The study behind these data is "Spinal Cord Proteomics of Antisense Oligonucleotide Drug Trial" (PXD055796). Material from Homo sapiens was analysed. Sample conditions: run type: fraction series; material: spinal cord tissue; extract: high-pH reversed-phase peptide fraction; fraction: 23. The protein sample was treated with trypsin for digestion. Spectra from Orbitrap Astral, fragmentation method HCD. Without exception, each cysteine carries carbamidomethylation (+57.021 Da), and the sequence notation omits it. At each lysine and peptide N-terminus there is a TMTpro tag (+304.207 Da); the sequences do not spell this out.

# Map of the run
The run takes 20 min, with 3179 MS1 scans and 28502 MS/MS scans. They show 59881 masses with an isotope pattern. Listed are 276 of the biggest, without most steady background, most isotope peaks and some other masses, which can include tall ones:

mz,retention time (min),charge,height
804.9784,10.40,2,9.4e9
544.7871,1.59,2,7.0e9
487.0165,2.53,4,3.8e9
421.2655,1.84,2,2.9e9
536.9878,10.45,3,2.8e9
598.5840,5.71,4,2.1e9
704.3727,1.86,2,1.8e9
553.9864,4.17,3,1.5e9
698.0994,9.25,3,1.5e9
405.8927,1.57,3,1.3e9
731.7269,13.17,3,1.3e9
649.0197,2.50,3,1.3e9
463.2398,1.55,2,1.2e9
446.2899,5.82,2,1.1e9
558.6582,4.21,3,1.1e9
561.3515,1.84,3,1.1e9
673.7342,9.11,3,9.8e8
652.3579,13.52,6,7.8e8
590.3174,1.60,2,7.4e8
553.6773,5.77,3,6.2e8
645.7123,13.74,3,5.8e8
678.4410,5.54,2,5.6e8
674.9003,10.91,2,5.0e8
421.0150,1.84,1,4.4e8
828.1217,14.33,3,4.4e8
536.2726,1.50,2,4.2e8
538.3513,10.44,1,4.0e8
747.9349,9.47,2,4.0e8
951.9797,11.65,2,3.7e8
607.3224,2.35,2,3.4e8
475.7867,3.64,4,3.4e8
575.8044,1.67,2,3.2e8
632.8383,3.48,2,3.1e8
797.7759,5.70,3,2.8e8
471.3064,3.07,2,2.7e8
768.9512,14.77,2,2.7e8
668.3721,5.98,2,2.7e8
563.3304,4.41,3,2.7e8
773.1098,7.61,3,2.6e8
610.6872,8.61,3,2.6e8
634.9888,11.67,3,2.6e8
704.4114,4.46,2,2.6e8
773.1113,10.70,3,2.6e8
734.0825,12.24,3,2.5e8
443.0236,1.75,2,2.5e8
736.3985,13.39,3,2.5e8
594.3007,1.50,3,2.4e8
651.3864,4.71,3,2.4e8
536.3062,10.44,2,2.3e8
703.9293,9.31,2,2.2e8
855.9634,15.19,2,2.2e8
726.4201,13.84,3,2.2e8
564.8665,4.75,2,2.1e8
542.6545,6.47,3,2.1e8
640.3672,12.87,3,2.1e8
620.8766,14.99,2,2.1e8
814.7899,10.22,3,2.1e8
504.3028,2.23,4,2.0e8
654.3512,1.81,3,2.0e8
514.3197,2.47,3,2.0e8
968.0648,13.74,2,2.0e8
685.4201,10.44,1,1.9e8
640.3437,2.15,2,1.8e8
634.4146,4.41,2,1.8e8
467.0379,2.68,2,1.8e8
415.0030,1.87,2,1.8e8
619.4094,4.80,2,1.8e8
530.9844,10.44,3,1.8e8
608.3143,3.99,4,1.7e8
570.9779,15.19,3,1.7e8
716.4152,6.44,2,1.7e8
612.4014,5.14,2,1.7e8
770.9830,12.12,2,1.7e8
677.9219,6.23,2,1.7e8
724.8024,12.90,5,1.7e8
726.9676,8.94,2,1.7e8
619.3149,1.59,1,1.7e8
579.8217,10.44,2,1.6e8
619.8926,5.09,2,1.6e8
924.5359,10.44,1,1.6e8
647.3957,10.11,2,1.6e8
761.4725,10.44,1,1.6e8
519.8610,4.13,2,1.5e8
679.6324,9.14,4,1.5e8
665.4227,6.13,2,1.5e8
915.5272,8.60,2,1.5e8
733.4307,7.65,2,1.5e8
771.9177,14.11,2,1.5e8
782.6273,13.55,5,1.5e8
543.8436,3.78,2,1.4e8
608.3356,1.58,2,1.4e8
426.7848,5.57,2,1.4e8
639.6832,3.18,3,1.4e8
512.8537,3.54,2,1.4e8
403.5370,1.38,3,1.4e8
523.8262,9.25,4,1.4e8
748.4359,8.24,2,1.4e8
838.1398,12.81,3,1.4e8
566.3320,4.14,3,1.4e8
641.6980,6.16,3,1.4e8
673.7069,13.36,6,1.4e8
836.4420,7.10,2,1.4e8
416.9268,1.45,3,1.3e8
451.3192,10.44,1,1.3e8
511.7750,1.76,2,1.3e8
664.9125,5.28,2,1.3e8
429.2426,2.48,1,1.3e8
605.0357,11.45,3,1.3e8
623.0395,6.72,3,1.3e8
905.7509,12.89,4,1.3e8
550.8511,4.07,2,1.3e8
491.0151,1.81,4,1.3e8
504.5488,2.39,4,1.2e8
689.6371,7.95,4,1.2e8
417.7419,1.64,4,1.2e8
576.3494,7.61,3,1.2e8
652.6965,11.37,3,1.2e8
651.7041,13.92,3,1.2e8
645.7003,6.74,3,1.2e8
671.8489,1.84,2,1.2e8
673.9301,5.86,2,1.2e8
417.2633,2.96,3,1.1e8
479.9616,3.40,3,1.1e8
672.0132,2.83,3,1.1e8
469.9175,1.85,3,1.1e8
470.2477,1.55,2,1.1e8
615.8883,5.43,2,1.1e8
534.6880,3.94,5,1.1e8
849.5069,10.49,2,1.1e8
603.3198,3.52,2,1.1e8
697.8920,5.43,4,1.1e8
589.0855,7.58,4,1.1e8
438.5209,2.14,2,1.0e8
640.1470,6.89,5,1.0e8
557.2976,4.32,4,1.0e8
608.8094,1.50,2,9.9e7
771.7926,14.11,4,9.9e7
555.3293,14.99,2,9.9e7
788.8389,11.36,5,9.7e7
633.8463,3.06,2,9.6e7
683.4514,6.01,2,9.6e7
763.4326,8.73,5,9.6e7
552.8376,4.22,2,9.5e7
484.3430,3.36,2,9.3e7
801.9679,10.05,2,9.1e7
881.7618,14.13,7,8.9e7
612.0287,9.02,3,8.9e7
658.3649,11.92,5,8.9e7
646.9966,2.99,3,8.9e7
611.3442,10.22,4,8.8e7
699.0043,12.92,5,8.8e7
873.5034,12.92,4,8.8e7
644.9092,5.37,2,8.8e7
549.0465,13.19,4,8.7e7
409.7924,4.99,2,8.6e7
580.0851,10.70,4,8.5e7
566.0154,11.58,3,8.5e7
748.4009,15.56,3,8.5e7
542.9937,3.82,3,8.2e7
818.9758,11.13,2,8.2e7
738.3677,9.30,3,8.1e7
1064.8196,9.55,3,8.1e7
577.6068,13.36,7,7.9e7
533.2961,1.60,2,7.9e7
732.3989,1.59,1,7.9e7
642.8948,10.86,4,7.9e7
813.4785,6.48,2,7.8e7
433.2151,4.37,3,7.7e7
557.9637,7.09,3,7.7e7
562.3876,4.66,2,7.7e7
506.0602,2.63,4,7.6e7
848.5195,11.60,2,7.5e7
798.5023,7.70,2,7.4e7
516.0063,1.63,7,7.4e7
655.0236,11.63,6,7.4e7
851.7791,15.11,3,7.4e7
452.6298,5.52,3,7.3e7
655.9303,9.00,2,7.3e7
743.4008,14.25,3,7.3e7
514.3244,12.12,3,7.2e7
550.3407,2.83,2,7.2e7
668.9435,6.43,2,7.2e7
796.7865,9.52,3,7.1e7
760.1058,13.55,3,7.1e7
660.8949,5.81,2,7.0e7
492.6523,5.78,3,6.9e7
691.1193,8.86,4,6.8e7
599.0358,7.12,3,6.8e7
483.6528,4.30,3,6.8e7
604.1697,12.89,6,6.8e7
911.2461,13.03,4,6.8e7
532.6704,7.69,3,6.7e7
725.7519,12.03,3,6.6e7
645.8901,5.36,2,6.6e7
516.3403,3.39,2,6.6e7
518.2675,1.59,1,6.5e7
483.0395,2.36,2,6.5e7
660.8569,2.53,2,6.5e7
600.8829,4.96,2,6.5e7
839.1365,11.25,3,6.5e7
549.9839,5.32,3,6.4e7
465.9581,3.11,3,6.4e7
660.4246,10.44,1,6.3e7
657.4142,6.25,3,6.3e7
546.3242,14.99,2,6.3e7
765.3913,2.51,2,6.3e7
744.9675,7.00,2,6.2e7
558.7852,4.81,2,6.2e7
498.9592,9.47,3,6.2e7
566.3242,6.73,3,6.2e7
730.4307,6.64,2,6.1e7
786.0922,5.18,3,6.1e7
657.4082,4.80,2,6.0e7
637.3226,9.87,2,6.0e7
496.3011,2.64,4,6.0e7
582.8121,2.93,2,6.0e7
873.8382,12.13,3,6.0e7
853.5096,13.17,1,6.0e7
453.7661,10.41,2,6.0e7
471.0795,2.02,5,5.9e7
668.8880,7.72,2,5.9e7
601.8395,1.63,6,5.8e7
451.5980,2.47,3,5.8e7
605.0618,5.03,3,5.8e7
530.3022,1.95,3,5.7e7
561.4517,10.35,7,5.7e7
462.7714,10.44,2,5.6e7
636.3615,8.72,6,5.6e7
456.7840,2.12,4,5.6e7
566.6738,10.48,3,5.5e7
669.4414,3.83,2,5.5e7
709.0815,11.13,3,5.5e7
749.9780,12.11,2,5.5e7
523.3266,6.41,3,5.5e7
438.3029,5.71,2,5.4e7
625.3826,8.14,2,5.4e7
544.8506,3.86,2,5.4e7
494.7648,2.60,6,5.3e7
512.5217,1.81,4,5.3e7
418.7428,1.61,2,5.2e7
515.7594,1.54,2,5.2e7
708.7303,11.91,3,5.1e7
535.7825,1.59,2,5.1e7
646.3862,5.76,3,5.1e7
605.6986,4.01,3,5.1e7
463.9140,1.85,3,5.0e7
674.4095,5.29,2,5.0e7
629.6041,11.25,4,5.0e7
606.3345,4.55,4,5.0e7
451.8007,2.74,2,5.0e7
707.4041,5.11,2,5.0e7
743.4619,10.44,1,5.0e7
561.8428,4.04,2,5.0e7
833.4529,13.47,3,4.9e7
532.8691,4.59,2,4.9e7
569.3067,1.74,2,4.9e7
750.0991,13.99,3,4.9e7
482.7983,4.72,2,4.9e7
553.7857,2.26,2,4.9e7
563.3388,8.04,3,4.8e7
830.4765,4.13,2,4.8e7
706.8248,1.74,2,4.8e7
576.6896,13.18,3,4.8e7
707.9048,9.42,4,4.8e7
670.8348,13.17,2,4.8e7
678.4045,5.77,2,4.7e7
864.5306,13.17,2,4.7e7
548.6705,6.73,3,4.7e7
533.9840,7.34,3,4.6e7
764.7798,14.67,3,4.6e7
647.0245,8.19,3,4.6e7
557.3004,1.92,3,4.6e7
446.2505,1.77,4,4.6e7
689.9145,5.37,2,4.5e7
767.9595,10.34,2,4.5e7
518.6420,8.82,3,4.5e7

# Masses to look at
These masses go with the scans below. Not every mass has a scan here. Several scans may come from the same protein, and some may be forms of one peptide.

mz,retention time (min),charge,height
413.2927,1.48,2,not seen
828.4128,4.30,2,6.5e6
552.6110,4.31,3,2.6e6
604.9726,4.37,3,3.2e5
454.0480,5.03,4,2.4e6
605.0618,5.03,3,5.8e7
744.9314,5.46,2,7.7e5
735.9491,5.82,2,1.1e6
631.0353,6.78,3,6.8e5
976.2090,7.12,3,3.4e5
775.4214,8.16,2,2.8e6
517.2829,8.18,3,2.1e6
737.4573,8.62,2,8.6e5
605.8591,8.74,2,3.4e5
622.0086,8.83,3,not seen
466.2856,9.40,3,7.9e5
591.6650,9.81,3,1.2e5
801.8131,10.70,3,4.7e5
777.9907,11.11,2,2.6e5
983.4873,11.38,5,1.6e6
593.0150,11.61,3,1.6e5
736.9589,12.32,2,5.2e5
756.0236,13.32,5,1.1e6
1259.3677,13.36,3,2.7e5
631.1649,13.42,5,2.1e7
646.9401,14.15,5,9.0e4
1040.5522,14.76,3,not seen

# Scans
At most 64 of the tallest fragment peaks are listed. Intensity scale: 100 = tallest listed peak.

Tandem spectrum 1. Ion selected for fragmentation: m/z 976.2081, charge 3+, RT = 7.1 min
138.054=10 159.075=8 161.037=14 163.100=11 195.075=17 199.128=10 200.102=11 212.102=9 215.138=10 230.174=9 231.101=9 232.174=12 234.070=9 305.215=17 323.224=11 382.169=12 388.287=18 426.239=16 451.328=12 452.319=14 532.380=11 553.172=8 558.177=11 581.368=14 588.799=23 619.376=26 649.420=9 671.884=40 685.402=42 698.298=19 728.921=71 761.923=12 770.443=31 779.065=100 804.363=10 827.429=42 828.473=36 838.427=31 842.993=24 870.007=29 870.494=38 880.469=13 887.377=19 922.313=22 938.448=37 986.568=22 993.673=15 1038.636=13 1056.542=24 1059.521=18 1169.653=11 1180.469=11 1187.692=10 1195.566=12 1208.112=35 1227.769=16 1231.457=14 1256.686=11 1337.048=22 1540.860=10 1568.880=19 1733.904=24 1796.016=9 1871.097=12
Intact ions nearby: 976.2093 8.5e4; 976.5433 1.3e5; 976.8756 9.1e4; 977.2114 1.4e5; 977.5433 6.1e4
Call: KGGGISFNSTVTLTQCSEK
Estimated probability: 90%
Source protein: Developmentally-regulated GTP-binding protein 2 (DRG2, P55039)
Annotated peaks: y1 451.328, y4 827.429, y6 1056.542, b8++ 685.402, b9++ 728.921, b13 1871.097, b14++ 986.568, y5-NH3 938.448, b7-H2O++ 619.376, b10-NH3 1540.860, b10-H2O++ 770.443, b12-H2O++ 870.494, intact tag 305.215

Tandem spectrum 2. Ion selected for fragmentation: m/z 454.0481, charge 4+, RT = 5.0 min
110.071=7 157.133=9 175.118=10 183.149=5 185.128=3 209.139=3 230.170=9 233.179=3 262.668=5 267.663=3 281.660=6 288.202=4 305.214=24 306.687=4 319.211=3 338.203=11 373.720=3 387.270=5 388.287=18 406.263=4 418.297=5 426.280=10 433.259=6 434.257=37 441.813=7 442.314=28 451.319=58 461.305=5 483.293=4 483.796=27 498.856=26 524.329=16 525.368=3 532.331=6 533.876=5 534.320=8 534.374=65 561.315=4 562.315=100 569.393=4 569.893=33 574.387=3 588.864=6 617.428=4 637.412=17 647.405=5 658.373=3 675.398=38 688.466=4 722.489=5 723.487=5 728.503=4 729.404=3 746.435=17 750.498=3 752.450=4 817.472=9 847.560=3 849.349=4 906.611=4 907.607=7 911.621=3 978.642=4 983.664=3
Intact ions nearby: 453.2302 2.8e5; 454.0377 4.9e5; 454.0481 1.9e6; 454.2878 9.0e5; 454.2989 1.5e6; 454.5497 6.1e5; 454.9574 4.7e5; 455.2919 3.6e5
Call: EQLAALKK
Estimated probability: 99%
Source protein: ATPase inhibitor, mitochondrial (ATP5IF1, Q9UII2)
Annotated peaks: y1 451.319, y2++ 442.314, y3++ 498.856, y4++ 534.374, y5++ 569.893, b1 434.257, b2 562.315, b3 675.398, b4 746.435, b5 817.472, b3-NH3 658.373, b4-NH3 729.404, a1 406.263, a2 534.320, a3 647.405, int. LA-CO 157.133, int. LA 185.128, int. ALK 617.428, int. AALK 688.466, intact tag 305.214

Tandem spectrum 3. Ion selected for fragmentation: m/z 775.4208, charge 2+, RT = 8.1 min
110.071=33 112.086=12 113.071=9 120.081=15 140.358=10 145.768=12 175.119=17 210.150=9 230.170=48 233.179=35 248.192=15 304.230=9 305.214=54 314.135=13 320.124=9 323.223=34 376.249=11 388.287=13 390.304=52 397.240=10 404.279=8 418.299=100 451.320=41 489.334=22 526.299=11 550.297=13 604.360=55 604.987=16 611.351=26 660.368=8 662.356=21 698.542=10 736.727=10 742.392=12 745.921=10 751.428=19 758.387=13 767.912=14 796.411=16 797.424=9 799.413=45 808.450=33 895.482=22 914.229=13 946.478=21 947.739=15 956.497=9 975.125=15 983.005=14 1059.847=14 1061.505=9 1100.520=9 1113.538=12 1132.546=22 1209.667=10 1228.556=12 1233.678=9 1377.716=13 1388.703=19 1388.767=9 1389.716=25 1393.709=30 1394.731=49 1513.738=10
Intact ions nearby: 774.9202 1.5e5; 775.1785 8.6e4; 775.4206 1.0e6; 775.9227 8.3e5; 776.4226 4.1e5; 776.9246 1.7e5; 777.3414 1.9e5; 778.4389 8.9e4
Call: IADFGMCK
Estimated probability: 90%
Competing matches: LADFGMCK - 5%
Source protein: Protein kinase C alpha type (PRKCA, P17252) (or a close relative)
Annotated peaks, taking the likeliest candidate: y1 451.320, y2 611.351, y3 742.392, y4 799.413, y5 946.478, y6 1061.505, y7 1132.546, b1 418.299, b2 489.334, b3 604.360, b4 751.428, b5 808.450, a1 390.304, int. DFG 320.124, imm. F 120.081, intact tag 305.214

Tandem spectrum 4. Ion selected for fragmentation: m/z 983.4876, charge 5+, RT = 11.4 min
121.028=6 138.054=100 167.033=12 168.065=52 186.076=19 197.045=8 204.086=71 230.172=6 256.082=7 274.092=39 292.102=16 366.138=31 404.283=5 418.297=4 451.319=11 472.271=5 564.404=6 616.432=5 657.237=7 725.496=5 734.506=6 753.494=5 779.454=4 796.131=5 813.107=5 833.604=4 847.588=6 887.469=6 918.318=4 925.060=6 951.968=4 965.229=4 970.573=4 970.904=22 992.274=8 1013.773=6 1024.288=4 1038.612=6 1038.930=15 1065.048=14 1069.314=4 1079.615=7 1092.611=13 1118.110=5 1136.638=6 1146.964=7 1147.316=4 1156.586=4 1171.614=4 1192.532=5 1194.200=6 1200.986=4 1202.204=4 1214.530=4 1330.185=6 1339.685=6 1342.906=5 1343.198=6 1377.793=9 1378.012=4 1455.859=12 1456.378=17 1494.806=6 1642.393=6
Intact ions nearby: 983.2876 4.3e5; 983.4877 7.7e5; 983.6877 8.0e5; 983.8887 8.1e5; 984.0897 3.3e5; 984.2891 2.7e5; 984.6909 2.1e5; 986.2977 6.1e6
Call: none found

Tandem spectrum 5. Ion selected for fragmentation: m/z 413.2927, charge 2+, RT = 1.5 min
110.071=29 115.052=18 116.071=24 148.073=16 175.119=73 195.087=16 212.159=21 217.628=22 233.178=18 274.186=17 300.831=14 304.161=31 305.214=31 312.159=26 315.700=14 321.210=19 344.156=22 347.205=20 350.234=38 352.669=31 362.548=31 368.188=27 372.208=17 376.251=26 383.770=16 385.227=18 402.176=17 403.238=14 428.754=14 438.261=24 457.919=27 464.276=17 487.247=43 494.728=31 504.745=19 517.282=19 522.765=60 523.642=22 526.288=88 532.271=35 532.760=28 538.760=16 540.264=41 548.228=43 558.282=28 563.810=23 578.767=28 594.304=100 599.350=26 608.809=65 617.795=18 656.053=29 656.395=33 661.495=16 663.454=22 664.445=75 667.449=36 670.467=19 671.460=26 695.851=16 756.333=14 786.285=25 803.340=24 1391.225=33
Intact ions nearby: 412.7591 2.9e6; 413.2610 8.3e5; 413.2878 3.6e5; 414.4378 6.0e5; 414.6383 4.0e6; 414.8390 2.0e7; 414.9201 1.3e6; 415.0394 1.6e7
Call: unassigned

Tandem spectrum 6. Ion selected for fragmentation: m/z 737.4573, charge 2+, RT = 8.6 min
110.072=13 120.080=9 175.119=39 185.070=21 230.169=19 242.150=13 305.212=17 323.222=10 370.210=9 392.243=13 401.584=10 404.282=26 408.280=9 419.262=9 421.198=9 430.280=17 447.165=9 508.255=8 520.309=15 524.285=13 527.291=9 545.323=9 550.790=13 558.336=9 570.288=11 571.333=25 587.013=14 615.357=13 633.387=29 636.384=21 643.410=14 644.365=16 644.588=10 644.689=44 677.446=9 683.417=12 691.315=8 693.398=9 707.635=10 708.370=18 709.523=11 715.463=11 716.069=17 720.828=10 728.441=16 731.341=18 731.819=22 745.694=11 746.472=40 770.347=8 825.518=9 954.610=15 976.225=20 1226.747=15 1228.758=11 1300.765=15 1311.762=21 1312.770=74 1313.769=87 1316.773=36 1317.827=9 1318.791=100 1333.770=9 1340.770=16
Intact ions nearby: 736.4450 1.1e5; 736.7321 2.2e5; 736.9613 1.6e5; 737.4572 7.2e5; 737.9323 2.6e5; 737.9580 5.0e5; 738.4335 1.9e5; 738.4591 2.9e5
Call: NTLLIAGLQAR
Estimated probability: 99%
Source protein: Dolichyl-diphosphooligosaccharide--protein glycosyltransferase 48 kDa subunit (DDOST, P39656)
Annotated peaks: y1 175.119, y6 615.357, y7 728.441, y9 954.610, b1 419.262, b2 520.309, b3 633.387, b4 746.472, b9 1228.758, y5-NH3 527.291, intact tag 305.212

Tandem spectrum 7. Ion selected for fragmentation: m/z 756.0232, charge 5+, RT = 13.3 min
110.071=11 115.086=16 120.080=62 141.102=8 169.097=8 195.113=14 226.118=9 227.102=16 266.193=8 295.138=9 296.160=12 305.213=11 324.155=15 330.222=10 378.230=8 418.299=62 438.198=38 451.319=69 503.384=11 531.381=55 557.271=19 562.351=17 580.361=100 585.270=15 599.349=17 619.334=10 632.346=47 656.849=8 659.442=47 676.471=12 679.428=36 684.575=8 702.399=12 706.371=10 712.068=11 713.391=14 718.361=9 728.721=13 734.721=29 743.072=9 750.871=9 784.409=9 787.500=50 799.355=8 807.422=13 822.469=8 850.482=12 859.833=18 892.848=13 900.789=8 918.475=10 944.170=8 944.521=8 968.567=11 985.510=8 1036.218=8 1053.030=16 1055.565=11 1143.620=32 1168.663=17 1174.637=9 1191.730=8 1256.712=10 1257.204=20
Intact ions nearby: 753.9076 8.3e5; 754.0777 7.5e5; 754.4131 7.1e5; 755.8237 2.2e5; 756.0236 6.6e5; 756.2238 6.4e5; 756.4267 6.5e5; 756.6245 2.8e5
Call: LIQQPQNASM[Oxidation]FVNRPALGILPPENFVEK at M+1
Estimated probability: 75%
Competing matches: LIQQPQNASMFVNRP[Oxidation]ALGILPPENFVEK at M+1 - 10%
Source protein: 4-aminobutyrate aminotransferase, mitochondrial (ABAT, P80404)
Annotated peaks, taking the likeliest candidate: y1 451.319, y2 580.361, y3 679.428, y8++ 632.346, b1 418.299, b2 531.381, b3 659.442, b4 787.500, b18++ 1143.620, b20++ 1256.712, y2-H2O 562.351, a2 503.384, p++++ 944.521, int. PA-CO 141.102, int. PA 169.097, int. PP 195.113, int. QP 226.118, int. PE 227.102, int. PPE 324.155, int. PPEN 438.198, int. PPENF 585.270, imm. F 120.080, intact tag 305.213, b20++ iso1 1257.204

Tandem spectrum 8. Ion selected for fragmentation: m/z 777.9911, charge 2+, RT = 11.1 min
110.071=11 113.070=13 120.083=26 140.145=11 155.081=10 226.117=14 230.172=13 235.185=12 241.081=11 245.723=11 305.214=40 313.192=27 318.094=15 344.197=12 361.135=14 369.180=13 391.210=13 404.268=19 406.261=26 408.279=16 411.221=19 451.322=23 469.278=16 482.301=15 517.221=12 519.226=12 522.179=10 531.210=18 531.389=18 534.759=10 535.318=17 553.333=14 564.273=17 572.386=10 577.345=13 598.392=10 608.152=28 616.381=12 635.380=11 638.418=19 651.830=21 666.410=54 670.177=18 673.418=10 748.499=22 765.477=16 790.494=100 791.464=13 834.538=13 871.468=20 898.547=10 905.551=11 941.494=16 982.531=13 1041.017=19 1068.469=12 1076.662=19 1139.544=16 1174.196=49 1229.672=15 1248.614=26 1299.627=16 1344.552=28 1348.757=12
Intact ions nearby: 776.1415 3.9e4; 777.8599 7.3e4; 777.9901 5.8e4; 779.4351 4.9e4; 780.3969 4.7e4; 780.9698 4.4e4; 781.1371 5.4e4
Call: TFLVPEIK
Estimated probability: 45%
Source protein: Calmodulin-regulated spectrin-associated protein 3 (CAMSAP3, Q9P1Y5), if the peptide is right
Annotated peaks: y1 451.322, y4 790.494, b1 406.261, b2 553.333, b3 666.410, b4 765.477, b2-H2O 535.318, a3 638.418, imm. F 120.083, intact tag 305.214

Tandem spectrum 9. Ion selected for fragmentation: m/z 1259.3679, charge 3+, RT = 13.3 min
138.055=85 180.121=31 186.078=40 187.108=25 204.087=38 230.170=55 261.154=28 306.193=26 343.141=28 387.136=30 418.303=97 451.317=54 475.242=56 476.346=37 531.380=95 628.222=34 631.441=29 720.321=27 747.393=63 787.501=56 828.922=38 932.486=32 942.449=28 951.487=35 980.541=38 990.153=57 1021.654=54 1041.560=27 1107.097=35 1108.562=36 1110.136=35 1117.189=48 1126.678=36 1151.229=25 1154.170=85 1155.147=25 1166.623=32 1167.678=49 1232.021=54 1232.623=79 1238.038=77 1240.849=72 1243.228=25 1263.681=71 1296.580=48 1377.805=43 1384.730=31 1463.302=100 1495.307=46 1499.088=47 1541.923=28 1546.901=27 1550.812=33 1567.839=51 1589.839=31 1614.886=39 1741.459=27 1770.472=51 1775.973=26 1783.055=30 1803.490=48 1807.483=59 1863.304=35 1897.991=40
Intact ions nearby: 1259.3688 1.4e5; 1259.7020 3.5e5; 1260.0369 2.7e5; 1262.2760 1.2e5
Call: LIQQPQNASM[Oxidation]FVNRPALGILPPENFVEK at M+1
Estimated probability: 60%
Competing matches: LIQQP[Oxidation]QNASMFVNRPALGILPPENFVEK at M+1 - 10%; LIQQPQNASMFVNRP[Oxidation]ALGILPPENFVEK at M+1 - 5%
Source protein: 4-aminobutyrate aminotransferase, mitochondrial (ABAT, P80404), if the peptide is right
Annotated peaks, taking the likeliest candidate: y1 451.317, y7 1166.623, y8 1263.681, y11 1546.901, b1 418.303, b2 531.380, b4 787.501, b26-NH3++ 1589.839, a3 631.441

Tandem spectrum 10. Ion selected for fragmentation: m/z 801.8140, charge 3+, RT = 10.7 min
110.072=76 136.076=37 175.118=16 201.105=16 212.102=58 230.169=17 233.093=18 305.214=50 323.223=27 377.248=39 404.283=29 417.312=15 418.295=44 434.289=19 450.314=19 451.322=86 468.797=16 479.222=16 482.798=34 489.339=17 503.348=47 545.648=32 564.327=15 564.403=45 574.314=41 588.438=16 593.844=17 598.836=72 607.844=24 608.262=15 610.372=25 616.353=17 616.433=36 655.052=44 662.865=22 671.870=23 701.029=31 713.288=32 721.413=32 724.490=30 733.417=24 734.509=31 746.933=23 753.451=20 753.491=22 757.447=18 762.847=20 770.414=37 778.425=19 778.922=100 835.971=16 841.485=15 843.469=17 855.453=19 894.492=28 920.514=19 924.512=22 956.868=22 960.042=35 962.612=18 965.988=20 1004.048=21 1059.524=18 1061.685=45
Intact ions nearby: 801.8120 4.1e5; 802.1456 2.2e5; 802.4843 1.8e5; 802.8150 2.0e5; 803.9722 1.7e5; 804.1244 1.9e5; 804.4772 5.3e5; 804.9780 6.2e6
Call: VVLHPNYSQVDIGLIK
Estimated probability: 99%
Source protein: Haptoglobin (HP, P00738)
Annotated peaks: y1 451.322, y2 564.403, y4 734.509, y6 962.612, y7 1061.685, y13++ 894.492, b1 404.283, b2 503.348, b3 616.433, b4 753.491, b4++ 377.248, b6++ 482.798, b7++ 564.327, b8++ 607.844, b9++ 671.870, b10++ 721.413, b11++ 778.922, b14++ 920.514, y1-NH3 434.289, b8-H2O++ 598.836, b9-H2O++ 662.865, b11-NH3++ 770.414, b13-NH3++ 855.453, a3 588.438, int. PN 212.102, imm. H 110.072, imm. Y 136.076, intact tag 305.214

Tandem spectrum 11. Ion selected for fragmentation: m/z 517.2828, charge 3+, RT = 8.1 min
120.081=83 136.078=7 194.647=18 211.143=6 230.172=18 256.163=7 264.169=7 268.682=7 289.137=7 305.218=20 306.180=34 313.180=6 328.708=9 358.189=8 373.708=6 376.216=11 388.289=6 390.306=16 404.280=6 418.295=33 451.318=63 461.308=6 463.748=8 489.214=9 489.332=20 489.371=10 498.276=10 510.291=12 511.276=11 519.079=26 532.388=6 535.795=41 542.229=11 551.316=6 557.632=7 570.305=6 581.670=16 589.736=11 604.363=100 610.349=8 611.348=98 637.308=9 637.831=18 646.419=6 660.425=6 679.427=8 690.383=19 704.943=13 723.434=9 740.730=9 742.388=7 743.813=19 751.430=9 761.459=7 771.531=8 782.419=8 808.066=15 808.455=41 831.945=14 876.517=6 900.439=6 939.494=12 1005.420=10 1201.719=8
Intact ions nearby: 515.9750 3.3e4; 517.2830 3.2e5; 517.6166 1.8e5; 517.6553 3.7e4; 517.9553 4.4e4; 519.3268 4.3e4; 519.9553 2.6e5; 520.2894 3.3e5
The same neutral mass as scan 3, in a different charge state and at about the same time. Shared peaks include scan 3's b1, b2, b3, b4, b5, y1, y2 and y3.
Call: IADFGMCK
Estimated probability: 90%
Competing matches: LADFGMCK - 5%
Source protein: Protein kinase C alpha type (PRKCA, P17252) (or a close relative)
Annotated peaks, taking the likeliest candidate: y1 451.318, y2 611.348, y2++ 306.180, y3 742.388, b1 418.295, b2 489.332, b3 604.363, b4 751.430, b5 808.455, b6 939.494, a1 390.306, a4 723.434, p-H2O+++ 511.276, imm. F 120.081

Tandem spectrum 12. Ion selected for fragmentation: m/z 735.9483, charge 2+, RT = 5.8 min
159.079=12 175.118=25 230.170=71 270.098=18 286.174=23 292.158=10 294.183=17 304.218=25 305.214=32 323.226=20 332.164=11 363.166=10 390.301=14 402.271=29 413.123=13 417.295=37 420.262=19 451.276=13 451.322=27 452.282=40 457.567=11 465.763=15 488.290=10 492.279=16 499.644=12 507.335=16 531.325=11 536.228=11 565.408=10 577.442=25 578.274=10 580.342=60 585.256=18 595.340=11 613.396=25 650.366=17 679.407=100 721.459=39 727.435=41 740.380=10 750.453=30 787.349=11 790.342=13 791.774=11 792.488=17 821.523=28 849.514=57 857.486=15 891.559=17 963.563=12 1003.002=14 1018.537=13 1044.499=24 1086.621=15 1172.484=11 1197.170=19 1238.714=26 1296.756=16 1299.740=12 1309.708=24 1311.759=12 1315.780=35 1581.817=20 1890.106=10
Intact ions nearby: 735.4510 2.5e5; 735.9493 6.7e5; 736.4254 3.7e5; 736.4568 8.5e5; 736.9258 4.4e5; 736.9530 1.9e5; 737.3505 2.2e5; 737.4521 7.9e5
Call: FQVAVNGK
Estimated probability: 99%
Source protein: Galectin-8 (LGALS8, O00214)
Annotated peaks: y1 451.322, y4 721.459, y5 792.488, y6 891.559, b1 452.282, b2 580.342, b3 679.407, b4 750.453, b5 849.514, b6 963.563, a5 821.523, p-NH3++ 727.435, intact tag 305.214

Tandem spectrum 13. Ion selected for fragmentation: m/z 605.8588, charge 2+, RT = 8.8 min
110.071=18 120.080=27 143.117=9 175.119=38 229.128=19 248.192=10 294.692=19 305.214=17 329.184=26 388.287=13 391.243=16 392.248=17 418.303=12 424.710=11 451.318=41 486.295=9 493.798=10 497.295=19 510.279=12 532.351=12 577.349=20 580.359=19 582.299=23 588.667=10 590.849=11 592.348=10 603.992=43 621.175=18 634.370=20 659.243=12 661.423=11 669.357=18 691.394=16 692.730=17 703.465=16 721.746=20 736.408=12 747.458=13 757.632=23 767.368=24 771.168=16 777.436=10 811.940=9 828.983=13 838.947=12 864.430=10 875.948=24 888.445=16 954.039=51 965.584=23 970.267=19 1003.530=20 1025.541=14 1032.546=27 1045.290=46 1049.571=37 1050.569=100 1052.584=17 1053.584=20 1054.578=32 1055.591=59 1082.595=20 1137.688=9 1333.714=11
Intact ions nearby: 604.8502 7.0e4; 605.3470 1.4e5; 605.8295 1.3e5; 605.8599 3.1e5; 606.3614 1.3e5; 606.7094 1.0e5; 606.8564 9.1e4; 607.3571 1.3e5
Call: LSEIFAAR
Estimated probability: 40%
Source protein: Protein tweety homolog 2 (TTYH2, Q9BSA4), if the peptide is right
Annotated peaks: y1 175.119, y5 577.349, b1 418.303, b3 634.370, b4 747.458, y2-NH3 229.128, imm. F 120.080, intact tag 305.214

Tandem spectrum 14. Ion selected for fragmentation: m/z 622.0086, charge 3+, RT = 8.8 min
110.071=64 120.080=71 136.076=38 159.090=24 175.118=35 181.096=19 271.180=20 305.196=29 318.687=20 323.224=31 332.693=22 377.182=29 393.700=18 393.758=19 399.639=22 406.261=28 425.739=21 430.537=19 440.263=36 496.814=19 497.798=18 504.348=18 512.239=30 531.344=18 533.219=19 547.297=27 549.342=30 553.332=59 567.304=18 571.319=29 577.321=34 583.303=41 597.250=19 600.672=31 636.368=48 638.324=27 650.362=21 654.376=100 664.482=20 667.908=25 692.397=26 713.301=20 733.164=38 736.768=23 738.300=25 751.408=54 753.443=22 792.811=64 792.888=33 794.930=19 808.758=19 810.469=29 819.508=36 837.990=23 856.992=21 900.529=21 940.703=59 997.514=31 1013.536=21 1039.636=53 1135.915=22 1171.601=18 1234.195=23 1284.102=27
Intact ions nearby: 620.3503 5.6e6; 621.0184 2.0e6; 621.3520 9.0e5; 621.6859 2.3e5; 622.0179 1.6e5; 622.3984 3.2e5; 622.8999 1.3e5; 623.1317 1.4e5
Call: TFTVSSSVTFQVTR
Estimated probability: 99%
Source protein: Cell adhesion molecule 3 (CADM3, Q8N126)
Annotated peaks: y1 175.118, y5 650.362, y6 751.408, y7++ 425.739, b1 406.261, b2 553.332, b3 654.376, b4 753.443, b3-H2O 636.368, int. TFQ 377.182, imm. F 120.080

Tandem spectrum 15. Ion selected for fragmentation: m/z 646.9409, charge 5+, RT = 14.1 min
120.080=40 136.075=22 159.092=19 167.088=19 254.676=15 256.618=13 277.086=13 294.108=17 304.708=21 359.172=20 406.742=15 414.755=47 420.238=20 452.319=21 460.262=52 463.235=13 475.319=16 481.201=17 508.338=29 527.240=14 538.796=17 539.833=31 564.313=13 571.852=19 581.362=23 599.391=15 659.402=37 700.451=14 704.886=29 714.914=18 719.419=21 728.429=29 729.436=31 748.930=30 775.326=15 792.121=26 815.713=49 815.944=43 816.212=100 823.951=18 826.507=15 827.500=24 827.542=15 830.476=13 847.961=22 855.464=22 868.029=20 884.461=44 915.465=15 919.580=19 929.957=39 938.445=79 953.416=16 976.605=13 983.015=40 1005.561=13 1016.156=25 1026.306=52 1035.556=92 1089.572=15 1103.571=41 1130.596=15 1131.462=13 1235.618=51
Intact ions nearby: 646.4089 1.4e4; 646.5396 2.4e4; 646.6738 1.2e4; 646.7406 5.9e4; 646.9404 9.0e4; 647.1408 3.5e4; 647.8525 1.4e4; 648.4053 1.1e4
Call: no reliable match

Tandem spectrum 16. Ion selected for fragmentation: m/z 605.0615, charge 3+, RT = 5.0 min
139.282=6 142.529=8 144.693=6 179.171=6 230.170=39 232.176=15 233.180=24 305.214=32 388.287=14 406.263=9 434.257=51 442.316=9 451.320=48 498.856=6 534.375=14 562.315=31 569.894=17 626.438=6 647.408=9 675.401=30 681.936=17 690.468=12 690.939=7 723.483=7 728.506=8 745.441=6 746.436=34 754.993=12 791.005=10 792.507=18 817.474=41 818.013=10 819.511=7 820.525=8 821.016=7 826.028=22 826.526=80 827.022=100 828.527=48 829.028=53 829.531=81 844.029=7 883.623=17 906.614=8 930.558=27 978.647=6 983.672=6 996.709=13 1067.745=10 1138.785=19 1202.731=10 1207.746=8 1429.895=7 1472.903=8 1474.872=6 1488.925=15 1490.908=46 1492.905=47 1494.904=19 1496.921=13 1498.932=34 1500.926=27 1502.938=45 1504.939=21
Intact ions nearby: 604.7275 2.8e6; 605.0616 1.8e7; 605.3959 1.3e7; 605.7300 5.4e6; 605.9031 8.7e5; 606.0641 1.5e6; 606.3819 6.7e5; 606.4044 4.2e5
Same neutral mass as scan 2, at another charge and at about the same time. The peaks in common include scan 2's b3, b4, b5, y1, y2++, y3++, y4++ and y5++.
Call: EQLAALKK
Estimated probability: 99%
Source protein: ATPase inhibitor, mitochondrial (ATP5IF1, Q9UII2)
Annotated peaks: y1 451.320, y2 883.623, y2++ 442.316, y3 996.709, y3++ 498.856, y4 1067.745, y4++ 534.375, y5 1138.785, y5++ 569.894, y6++ 626.438, y7++ 690.468, b1 434.257, b2 562.315, b3 675.401, b4 746.436, b5 817.474, b6 930.558, b7++ 681.936, a1 406.263, a3 647.408, intact tag 305.214

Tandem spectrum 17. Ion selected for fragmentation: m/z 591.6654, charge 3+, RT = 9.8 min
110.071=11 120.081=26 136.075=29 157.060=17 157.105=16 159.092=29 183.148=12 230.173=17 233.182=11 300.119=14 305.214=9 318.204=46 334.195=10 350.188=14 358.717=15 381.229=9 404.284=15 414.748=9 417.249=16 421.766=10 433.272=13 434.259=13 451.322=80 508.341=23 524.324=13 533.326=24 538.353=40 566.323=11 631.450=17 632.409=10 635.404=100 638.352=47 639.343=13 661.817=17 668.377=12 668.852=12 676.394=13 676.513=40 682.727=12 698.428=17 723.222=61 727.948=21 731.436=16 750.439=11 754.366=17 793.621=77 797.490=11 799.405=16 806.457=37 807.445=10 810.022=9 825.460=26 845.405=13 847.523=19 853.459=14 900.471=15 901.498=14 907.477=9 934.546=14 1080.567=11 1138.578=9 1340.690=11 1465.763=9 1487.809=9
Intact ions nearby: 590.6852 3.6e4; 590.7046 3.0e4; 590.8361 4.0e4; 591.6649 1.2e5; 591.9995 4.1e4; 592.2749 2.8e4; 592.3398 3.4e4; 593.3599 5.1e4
Call: FNTWLGDPSK
Estimated probability: 99%
Source protein: 4-aminobutyrate aminotransferase, mitochondrial (ABAT, P80404)
Annotated peaks: y1 451.322, y2 538.353, y3 635.404, y3++ 318.204, y4 750.439, y5 807.445, b2 566.323, b4 853.459, b7 1138.578, a4 825.460, int. DPS 300.119, imm. F 120.081, imm. W 159.092, intact tag 305.214

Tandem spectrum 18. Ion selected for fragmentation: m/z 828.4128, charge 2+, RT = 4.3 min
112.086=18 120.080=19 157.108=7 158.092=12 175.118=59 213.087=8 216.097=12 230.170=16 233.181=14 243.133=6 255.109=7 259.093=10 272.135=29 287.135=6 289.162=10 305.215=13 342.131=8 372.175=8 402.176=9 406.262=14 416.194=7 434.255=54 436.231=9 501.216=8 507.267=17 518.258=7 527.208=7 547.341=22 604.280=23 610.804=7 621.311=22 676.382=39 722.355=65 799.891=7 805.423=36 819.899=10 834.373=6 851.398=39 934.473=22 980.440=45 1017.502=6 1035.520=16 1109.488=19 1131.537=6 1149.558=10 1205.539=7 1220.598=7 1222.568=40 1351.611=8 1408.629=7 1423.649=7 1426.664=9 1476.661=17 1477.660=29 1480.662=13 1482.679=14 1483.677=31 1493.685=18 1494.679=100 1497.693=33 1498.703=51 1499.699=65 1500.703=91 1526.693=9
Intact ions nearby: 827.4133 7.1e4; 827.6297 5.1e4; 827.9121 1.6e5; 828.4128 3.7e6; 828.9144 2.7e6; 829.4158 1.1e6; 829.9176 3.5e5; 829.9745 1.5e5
Call: ELEEETNAFNR
Estimated probability: 99%
Source protein: Septin-8 (SEPTIN8, Q92599)
Annotated peaks: y1 175.118, y2 289.162, y3 436.231, y4 507.267, y5 621.311, y6 722.355, y7 851.398, y8 980.440, y9 1109.488, y10 1222.568, b1 434.255, b2 547.341, b3 676.382, b4 805.423, b5 934.473, b6 1035.520, b7 1149.558, b8 1220.598, y1-H2O 157.108, y1-NH3 158.092, y2-NH3 272.135, y5-NH3 604.280, y7-NH3 834.373, y10-NH3 1205.539, b6-H2O 1017.502, b7-H2O 1131.537, a1 406.262, p-NH3++ 819.899, int. TN 216.097, int. LE 243.133, int. EE 259.093, int. TNA 287.135, int. LEE 372.175, int. LEEE 501.216, imm. R-NH3 112.086, imm. F 120.080, intact tag 305.215

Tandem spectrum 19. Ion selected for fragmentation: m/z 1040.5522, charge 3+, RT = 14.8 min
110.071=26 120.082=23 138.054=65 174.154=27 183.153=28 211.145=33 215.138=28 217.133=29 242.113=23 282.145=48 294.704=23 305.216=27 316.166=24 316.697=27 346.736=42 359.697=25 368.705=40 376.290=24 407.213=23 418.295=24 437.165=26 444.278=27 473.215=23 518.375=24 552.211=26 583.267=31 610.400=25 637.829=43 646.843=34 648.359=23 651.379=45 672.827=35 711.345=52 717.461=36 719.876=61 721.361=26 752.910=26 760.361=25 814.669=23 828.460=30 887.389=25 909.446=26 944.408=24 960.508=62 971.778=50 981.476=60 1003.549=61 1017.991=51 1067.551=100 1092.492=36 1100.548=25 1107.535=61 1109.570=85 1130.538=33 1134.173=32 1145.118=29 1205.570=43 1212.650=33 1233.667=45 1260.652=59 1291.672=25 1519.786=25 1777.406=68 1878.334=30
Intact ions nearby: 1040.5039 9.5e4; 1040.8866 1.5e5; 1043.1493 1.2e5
Call: GIGM[Oxidation]GMTVPISFAVFPNEDGSLQK
Estimated probability: 30%
Competing matches: GIGMGM[Oxidation]TVPISFAVFPNEDGSLQK - 30%
Source protein: Heme-binding protein 1 (HEBP1, Q9NRV9), if the peptide is right
Annotated peaks, taking the likeliest candidate: y3++ 346.736, y9 1291.672, y10++ 719.876, b8 1067.551, y9-NH3++ 637.829, y11-H2O 1519.786, imm. F 120.082, intact tag 305.216

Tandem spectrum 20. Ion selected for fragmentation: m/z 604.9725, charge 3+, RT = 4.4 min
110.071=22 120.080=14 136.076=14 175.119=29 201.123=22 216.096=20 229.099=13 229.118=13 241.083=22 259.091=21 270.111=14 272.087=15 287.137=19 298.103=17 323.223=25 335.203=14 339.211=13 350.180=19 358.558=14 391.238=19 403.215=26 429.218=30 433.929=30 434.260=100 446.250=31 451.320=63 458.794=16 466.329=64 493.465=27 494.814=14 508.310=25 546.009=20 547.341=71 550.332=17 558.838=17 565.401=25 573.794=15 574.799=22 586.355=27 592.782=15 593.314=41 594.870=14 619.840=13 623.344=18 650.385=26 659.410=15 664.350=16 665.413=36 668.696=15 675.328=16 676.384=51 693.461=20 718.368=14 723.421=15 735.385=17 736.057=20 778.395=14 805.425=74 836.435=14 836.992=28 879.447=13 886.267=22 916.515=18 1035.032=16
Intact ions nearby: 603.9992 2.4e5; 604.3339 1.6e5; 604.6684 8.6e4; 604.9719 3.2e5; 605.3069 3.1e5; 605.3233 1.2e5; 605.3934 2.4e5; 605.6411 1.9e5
Against scan 18, the neutral mass is about 157.08 Da heavier. Recurring here: that scan's b1, b2, b3, b4 and y1. Shifted by that mass: that scan's y2 to 446.250 (y3 here), y3 to 593.314 (y4 here), y4 to 664.350 (y5 here), y5 to 778.395 (y6 here), y6 to 879.447 (y7 here).
Call: ELEEETNAFNR[Deamidated]R
Estimated probability: 99%
Source protein: Septin-8 (SEPTIN8, Q92599)
Annotated peaks: y1 175.119, y3 446.250, y4 593.314, y5 664.350, y6 778.395, y7 879.447, b1 434.260, b2 547.341, b3 676.384, b4 805.425, y3-NH3 429.218, int. TNA 287.137, imm. F 120.080

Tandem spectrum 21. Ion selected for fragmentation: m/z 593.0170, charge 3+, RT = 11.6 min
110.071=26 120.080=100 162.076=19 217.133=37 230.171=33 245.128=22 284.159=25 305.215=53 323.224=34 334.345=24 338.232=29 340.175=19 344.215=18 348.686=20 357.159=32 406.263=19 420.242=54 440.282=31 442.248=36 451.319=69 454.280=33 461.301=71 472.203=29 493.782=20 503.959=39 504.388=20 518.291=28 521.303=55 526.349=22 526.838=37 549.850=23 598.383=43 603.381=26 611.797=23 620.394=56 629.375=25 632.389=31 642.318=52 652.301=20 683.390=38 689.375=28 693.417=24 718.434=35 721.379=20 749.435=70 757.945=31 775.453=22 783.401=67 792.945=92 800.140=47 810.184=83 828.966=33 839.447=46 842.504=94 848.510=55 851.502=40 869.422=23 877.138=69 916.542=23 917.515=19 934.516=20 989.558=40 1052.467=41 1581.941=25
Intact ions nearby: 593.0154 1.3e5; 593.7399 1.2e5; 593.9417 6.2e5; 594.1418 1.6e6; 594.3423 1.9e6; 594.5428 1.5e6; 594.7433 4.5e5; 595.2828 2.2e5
Call: TTLEVSPFFK
Estimated probability: 99%
Source protein: Inositol-trisphosphate 3-kinase B (ITPKB, P27987)
Annotated peaks: y1 451.319, y2 598.383, y4 842.504, b1 406.263, b3 620.394, b4 749.435, b5 848.510, b6-H2O 917.515, int. VSP 284.159, imm. F 120.080, intact tag 305.215

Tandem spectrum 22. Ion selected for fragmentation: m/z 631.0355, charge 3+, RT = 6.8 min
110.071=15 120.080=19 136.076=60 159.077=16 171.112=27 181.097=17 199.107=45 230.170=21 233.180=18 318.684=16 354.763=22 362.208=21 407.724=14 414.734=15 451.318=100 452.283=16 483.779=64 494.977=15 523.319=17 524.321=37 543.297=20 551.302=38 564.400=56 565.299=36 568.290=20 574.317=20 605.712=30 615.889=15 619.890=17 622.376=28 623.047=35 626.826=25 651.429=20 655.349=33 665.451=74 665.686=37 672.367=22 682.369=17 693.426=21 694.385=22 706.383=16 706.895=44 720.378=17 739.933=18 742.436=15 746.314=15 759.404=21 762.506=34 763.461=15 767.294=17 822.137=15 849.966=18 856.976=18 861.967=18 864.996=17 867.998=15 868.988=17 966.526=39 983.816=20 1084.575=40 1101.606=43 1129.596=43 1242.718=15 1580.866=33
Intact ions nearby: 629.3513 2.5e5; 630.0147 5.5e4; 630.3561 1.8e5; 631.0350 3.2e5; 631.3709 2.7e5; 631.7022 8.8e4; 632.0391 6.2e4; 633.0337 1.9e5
Call: RFDVSGYPTLK
Estimated probability: 50%
Competing matches: RFDVSGYPTIK - 50%
Source protein: Protein disulfide-isomerase A4 (PDIA4, P13667)
Annotated peaks, taking the likeliest candidate: y1 451.318, y2 564.400, y3 665.451, y4 762.506, b3++ 362.208, b6 966.526, b6++ 483.779, b7 1129.596, b7++ 565.299, y10-H2O++ 706.895, b3-NH3 706.383, b9-H2O++ 655.349, a7 1101.606, imm. F 120.080, imm. Y 136.076

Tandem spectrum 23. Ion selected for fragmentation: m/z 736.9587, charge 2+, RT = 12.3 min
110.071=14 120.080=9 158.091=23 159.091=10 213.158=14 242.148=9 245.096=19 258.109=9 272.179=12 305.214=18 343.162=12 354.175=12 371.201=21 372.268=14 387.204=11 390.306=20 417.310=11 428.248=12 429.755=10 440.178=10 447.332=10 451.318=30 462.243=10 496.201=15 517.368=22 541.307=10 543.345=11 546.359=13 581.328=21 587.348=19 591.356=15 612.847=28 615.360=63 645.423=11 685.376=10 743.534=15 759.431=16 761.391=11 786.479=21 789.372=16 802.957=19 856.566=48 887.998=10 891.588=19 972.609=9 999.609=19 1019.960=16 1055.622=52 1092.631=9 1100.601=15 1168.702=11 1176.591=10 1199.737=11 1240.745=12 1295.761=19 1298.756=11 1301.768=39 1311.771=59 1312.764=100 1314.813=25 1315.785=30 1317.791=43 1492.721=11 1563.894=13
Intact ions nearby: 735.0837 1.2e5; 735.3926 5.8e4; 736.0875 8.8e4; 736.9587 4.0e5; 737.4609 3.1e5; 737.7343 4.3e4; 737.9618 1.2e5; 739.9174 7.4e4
Call: LVLLDNLNVR
Estimated probability: 99%
Source protein: Dolichyl-diphosphooligosaccharide--protein glycosyltransferase 48 kDa subunit (DDOST, P39656)
Annotated peaks: y5 615.360, y9 1055.622, b2 517.368, b4 743.534, b6 972.609, b8 1199.737, y1-NH3 158.091, y3-NH3 371.201, a1 390.306, intact tag 305.214

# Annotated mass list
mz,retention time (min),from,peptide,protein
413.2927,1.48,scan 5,not assigned,-
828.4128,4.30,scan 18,ELEEETNAFNR,SEPTIN8
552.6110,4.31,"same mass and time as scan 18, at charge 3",ELEEETNAFNR,SEPTIN8
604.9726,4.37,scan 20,ELEEETNAFNR[Deamidated]R,SEPTIN8
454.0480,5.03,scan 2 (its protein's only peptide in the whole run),EQLAALKK,ATP5IF1 (rests on one peptide)
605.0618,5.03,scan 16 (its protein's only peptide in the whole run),EQLAALKK,ATP5IF1 (rests on one peptide)
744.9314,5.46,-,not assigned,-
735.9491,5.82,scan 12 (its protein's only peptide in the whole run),FQVAVNGK,LGALS8 (rests on one peptide)
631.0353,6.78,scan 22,RFDVSGYPTLK (I or L uncertain),PDIA4
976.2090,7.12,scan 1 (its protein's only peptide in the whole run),KGGGISFNSTVTLTQCSEK,DRG2 (rests on one peptide)
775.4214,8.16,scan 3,IADFGMCK,PRKCA (or a close relative)
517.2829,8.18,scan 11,IADFGMCK,PRKCA (or a close relative)
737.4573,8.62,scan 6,NTLLIAGLQAR,DDOST
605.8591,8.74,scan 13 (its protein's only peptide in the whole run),LSEIFAAR (only a guess),"TTYH2, if the peptide is right (rests on one peptide)"
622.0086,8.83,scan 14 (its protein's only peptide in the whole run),TFTVSSSVTFQVTR,CADM3 (rests on one peptide)
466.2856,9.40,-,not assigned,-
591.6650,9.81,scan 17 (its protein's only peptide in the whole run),FNTWLGDPSK,ABAT (rests on one peptide)
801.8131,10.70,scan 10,VVLHPNYSQVDIGLIK,HP
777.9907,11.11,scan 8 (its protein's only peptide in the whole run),TFLVPEIK (only a guess),"CAMSAP3, if the peptide is right (rests on one peptide)"
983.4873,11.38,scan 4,not assigned,-
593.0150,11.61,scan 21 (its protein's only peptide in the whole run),TTLEVSPFFK,ITPKB (rests on one peptide)
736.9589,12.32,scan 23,LVLLDNLNVR,DDOST
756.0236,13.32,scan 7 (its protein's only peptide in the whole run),LIQQPQNASM[Oxidation]FVNRPALGILPPENFVEK at M+1 (site uncertain),ABAT (rests on one peptide)
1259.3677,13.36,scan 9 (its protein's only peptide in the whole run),LIQQPQNASM[Oxidation]FVNRPALGILPPENFVEK at M+1 (uncertain),"ABAT, if the peptide is right (rests on one peptide)"
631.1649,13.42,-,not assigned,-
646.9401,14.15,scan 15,not assigned,-
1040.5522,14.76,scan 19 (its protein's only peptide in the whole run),GIGM[Oxidation]GMTVPISFAVFPNEDGSLQK (only a guess),"HEBP1, if the peptide is right (rests on one peptide)"

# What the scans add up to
- Scans 6 and 23: 2 peptides of Dolichyl-diphosphooligosaccharide--protein glycosyltransferase 48 kDa subunit (DDOST, P39656). These scans cover residues 48-57 and 240-250 of its 456 residues.
- Scans 7 and 17: 2 peptides of 4-aminobutyrate aminotransferase, mitochondrial (ABAT, P80404). These scans cover residues 115-142 and 379-388 of its 500 residues. Scan 9 may belong here too.
- Scans 18 and 20: 2 peptides of Septin-8 (SEPTIN8, Q92599). These scans cover residues 390-401 of its 483 residues.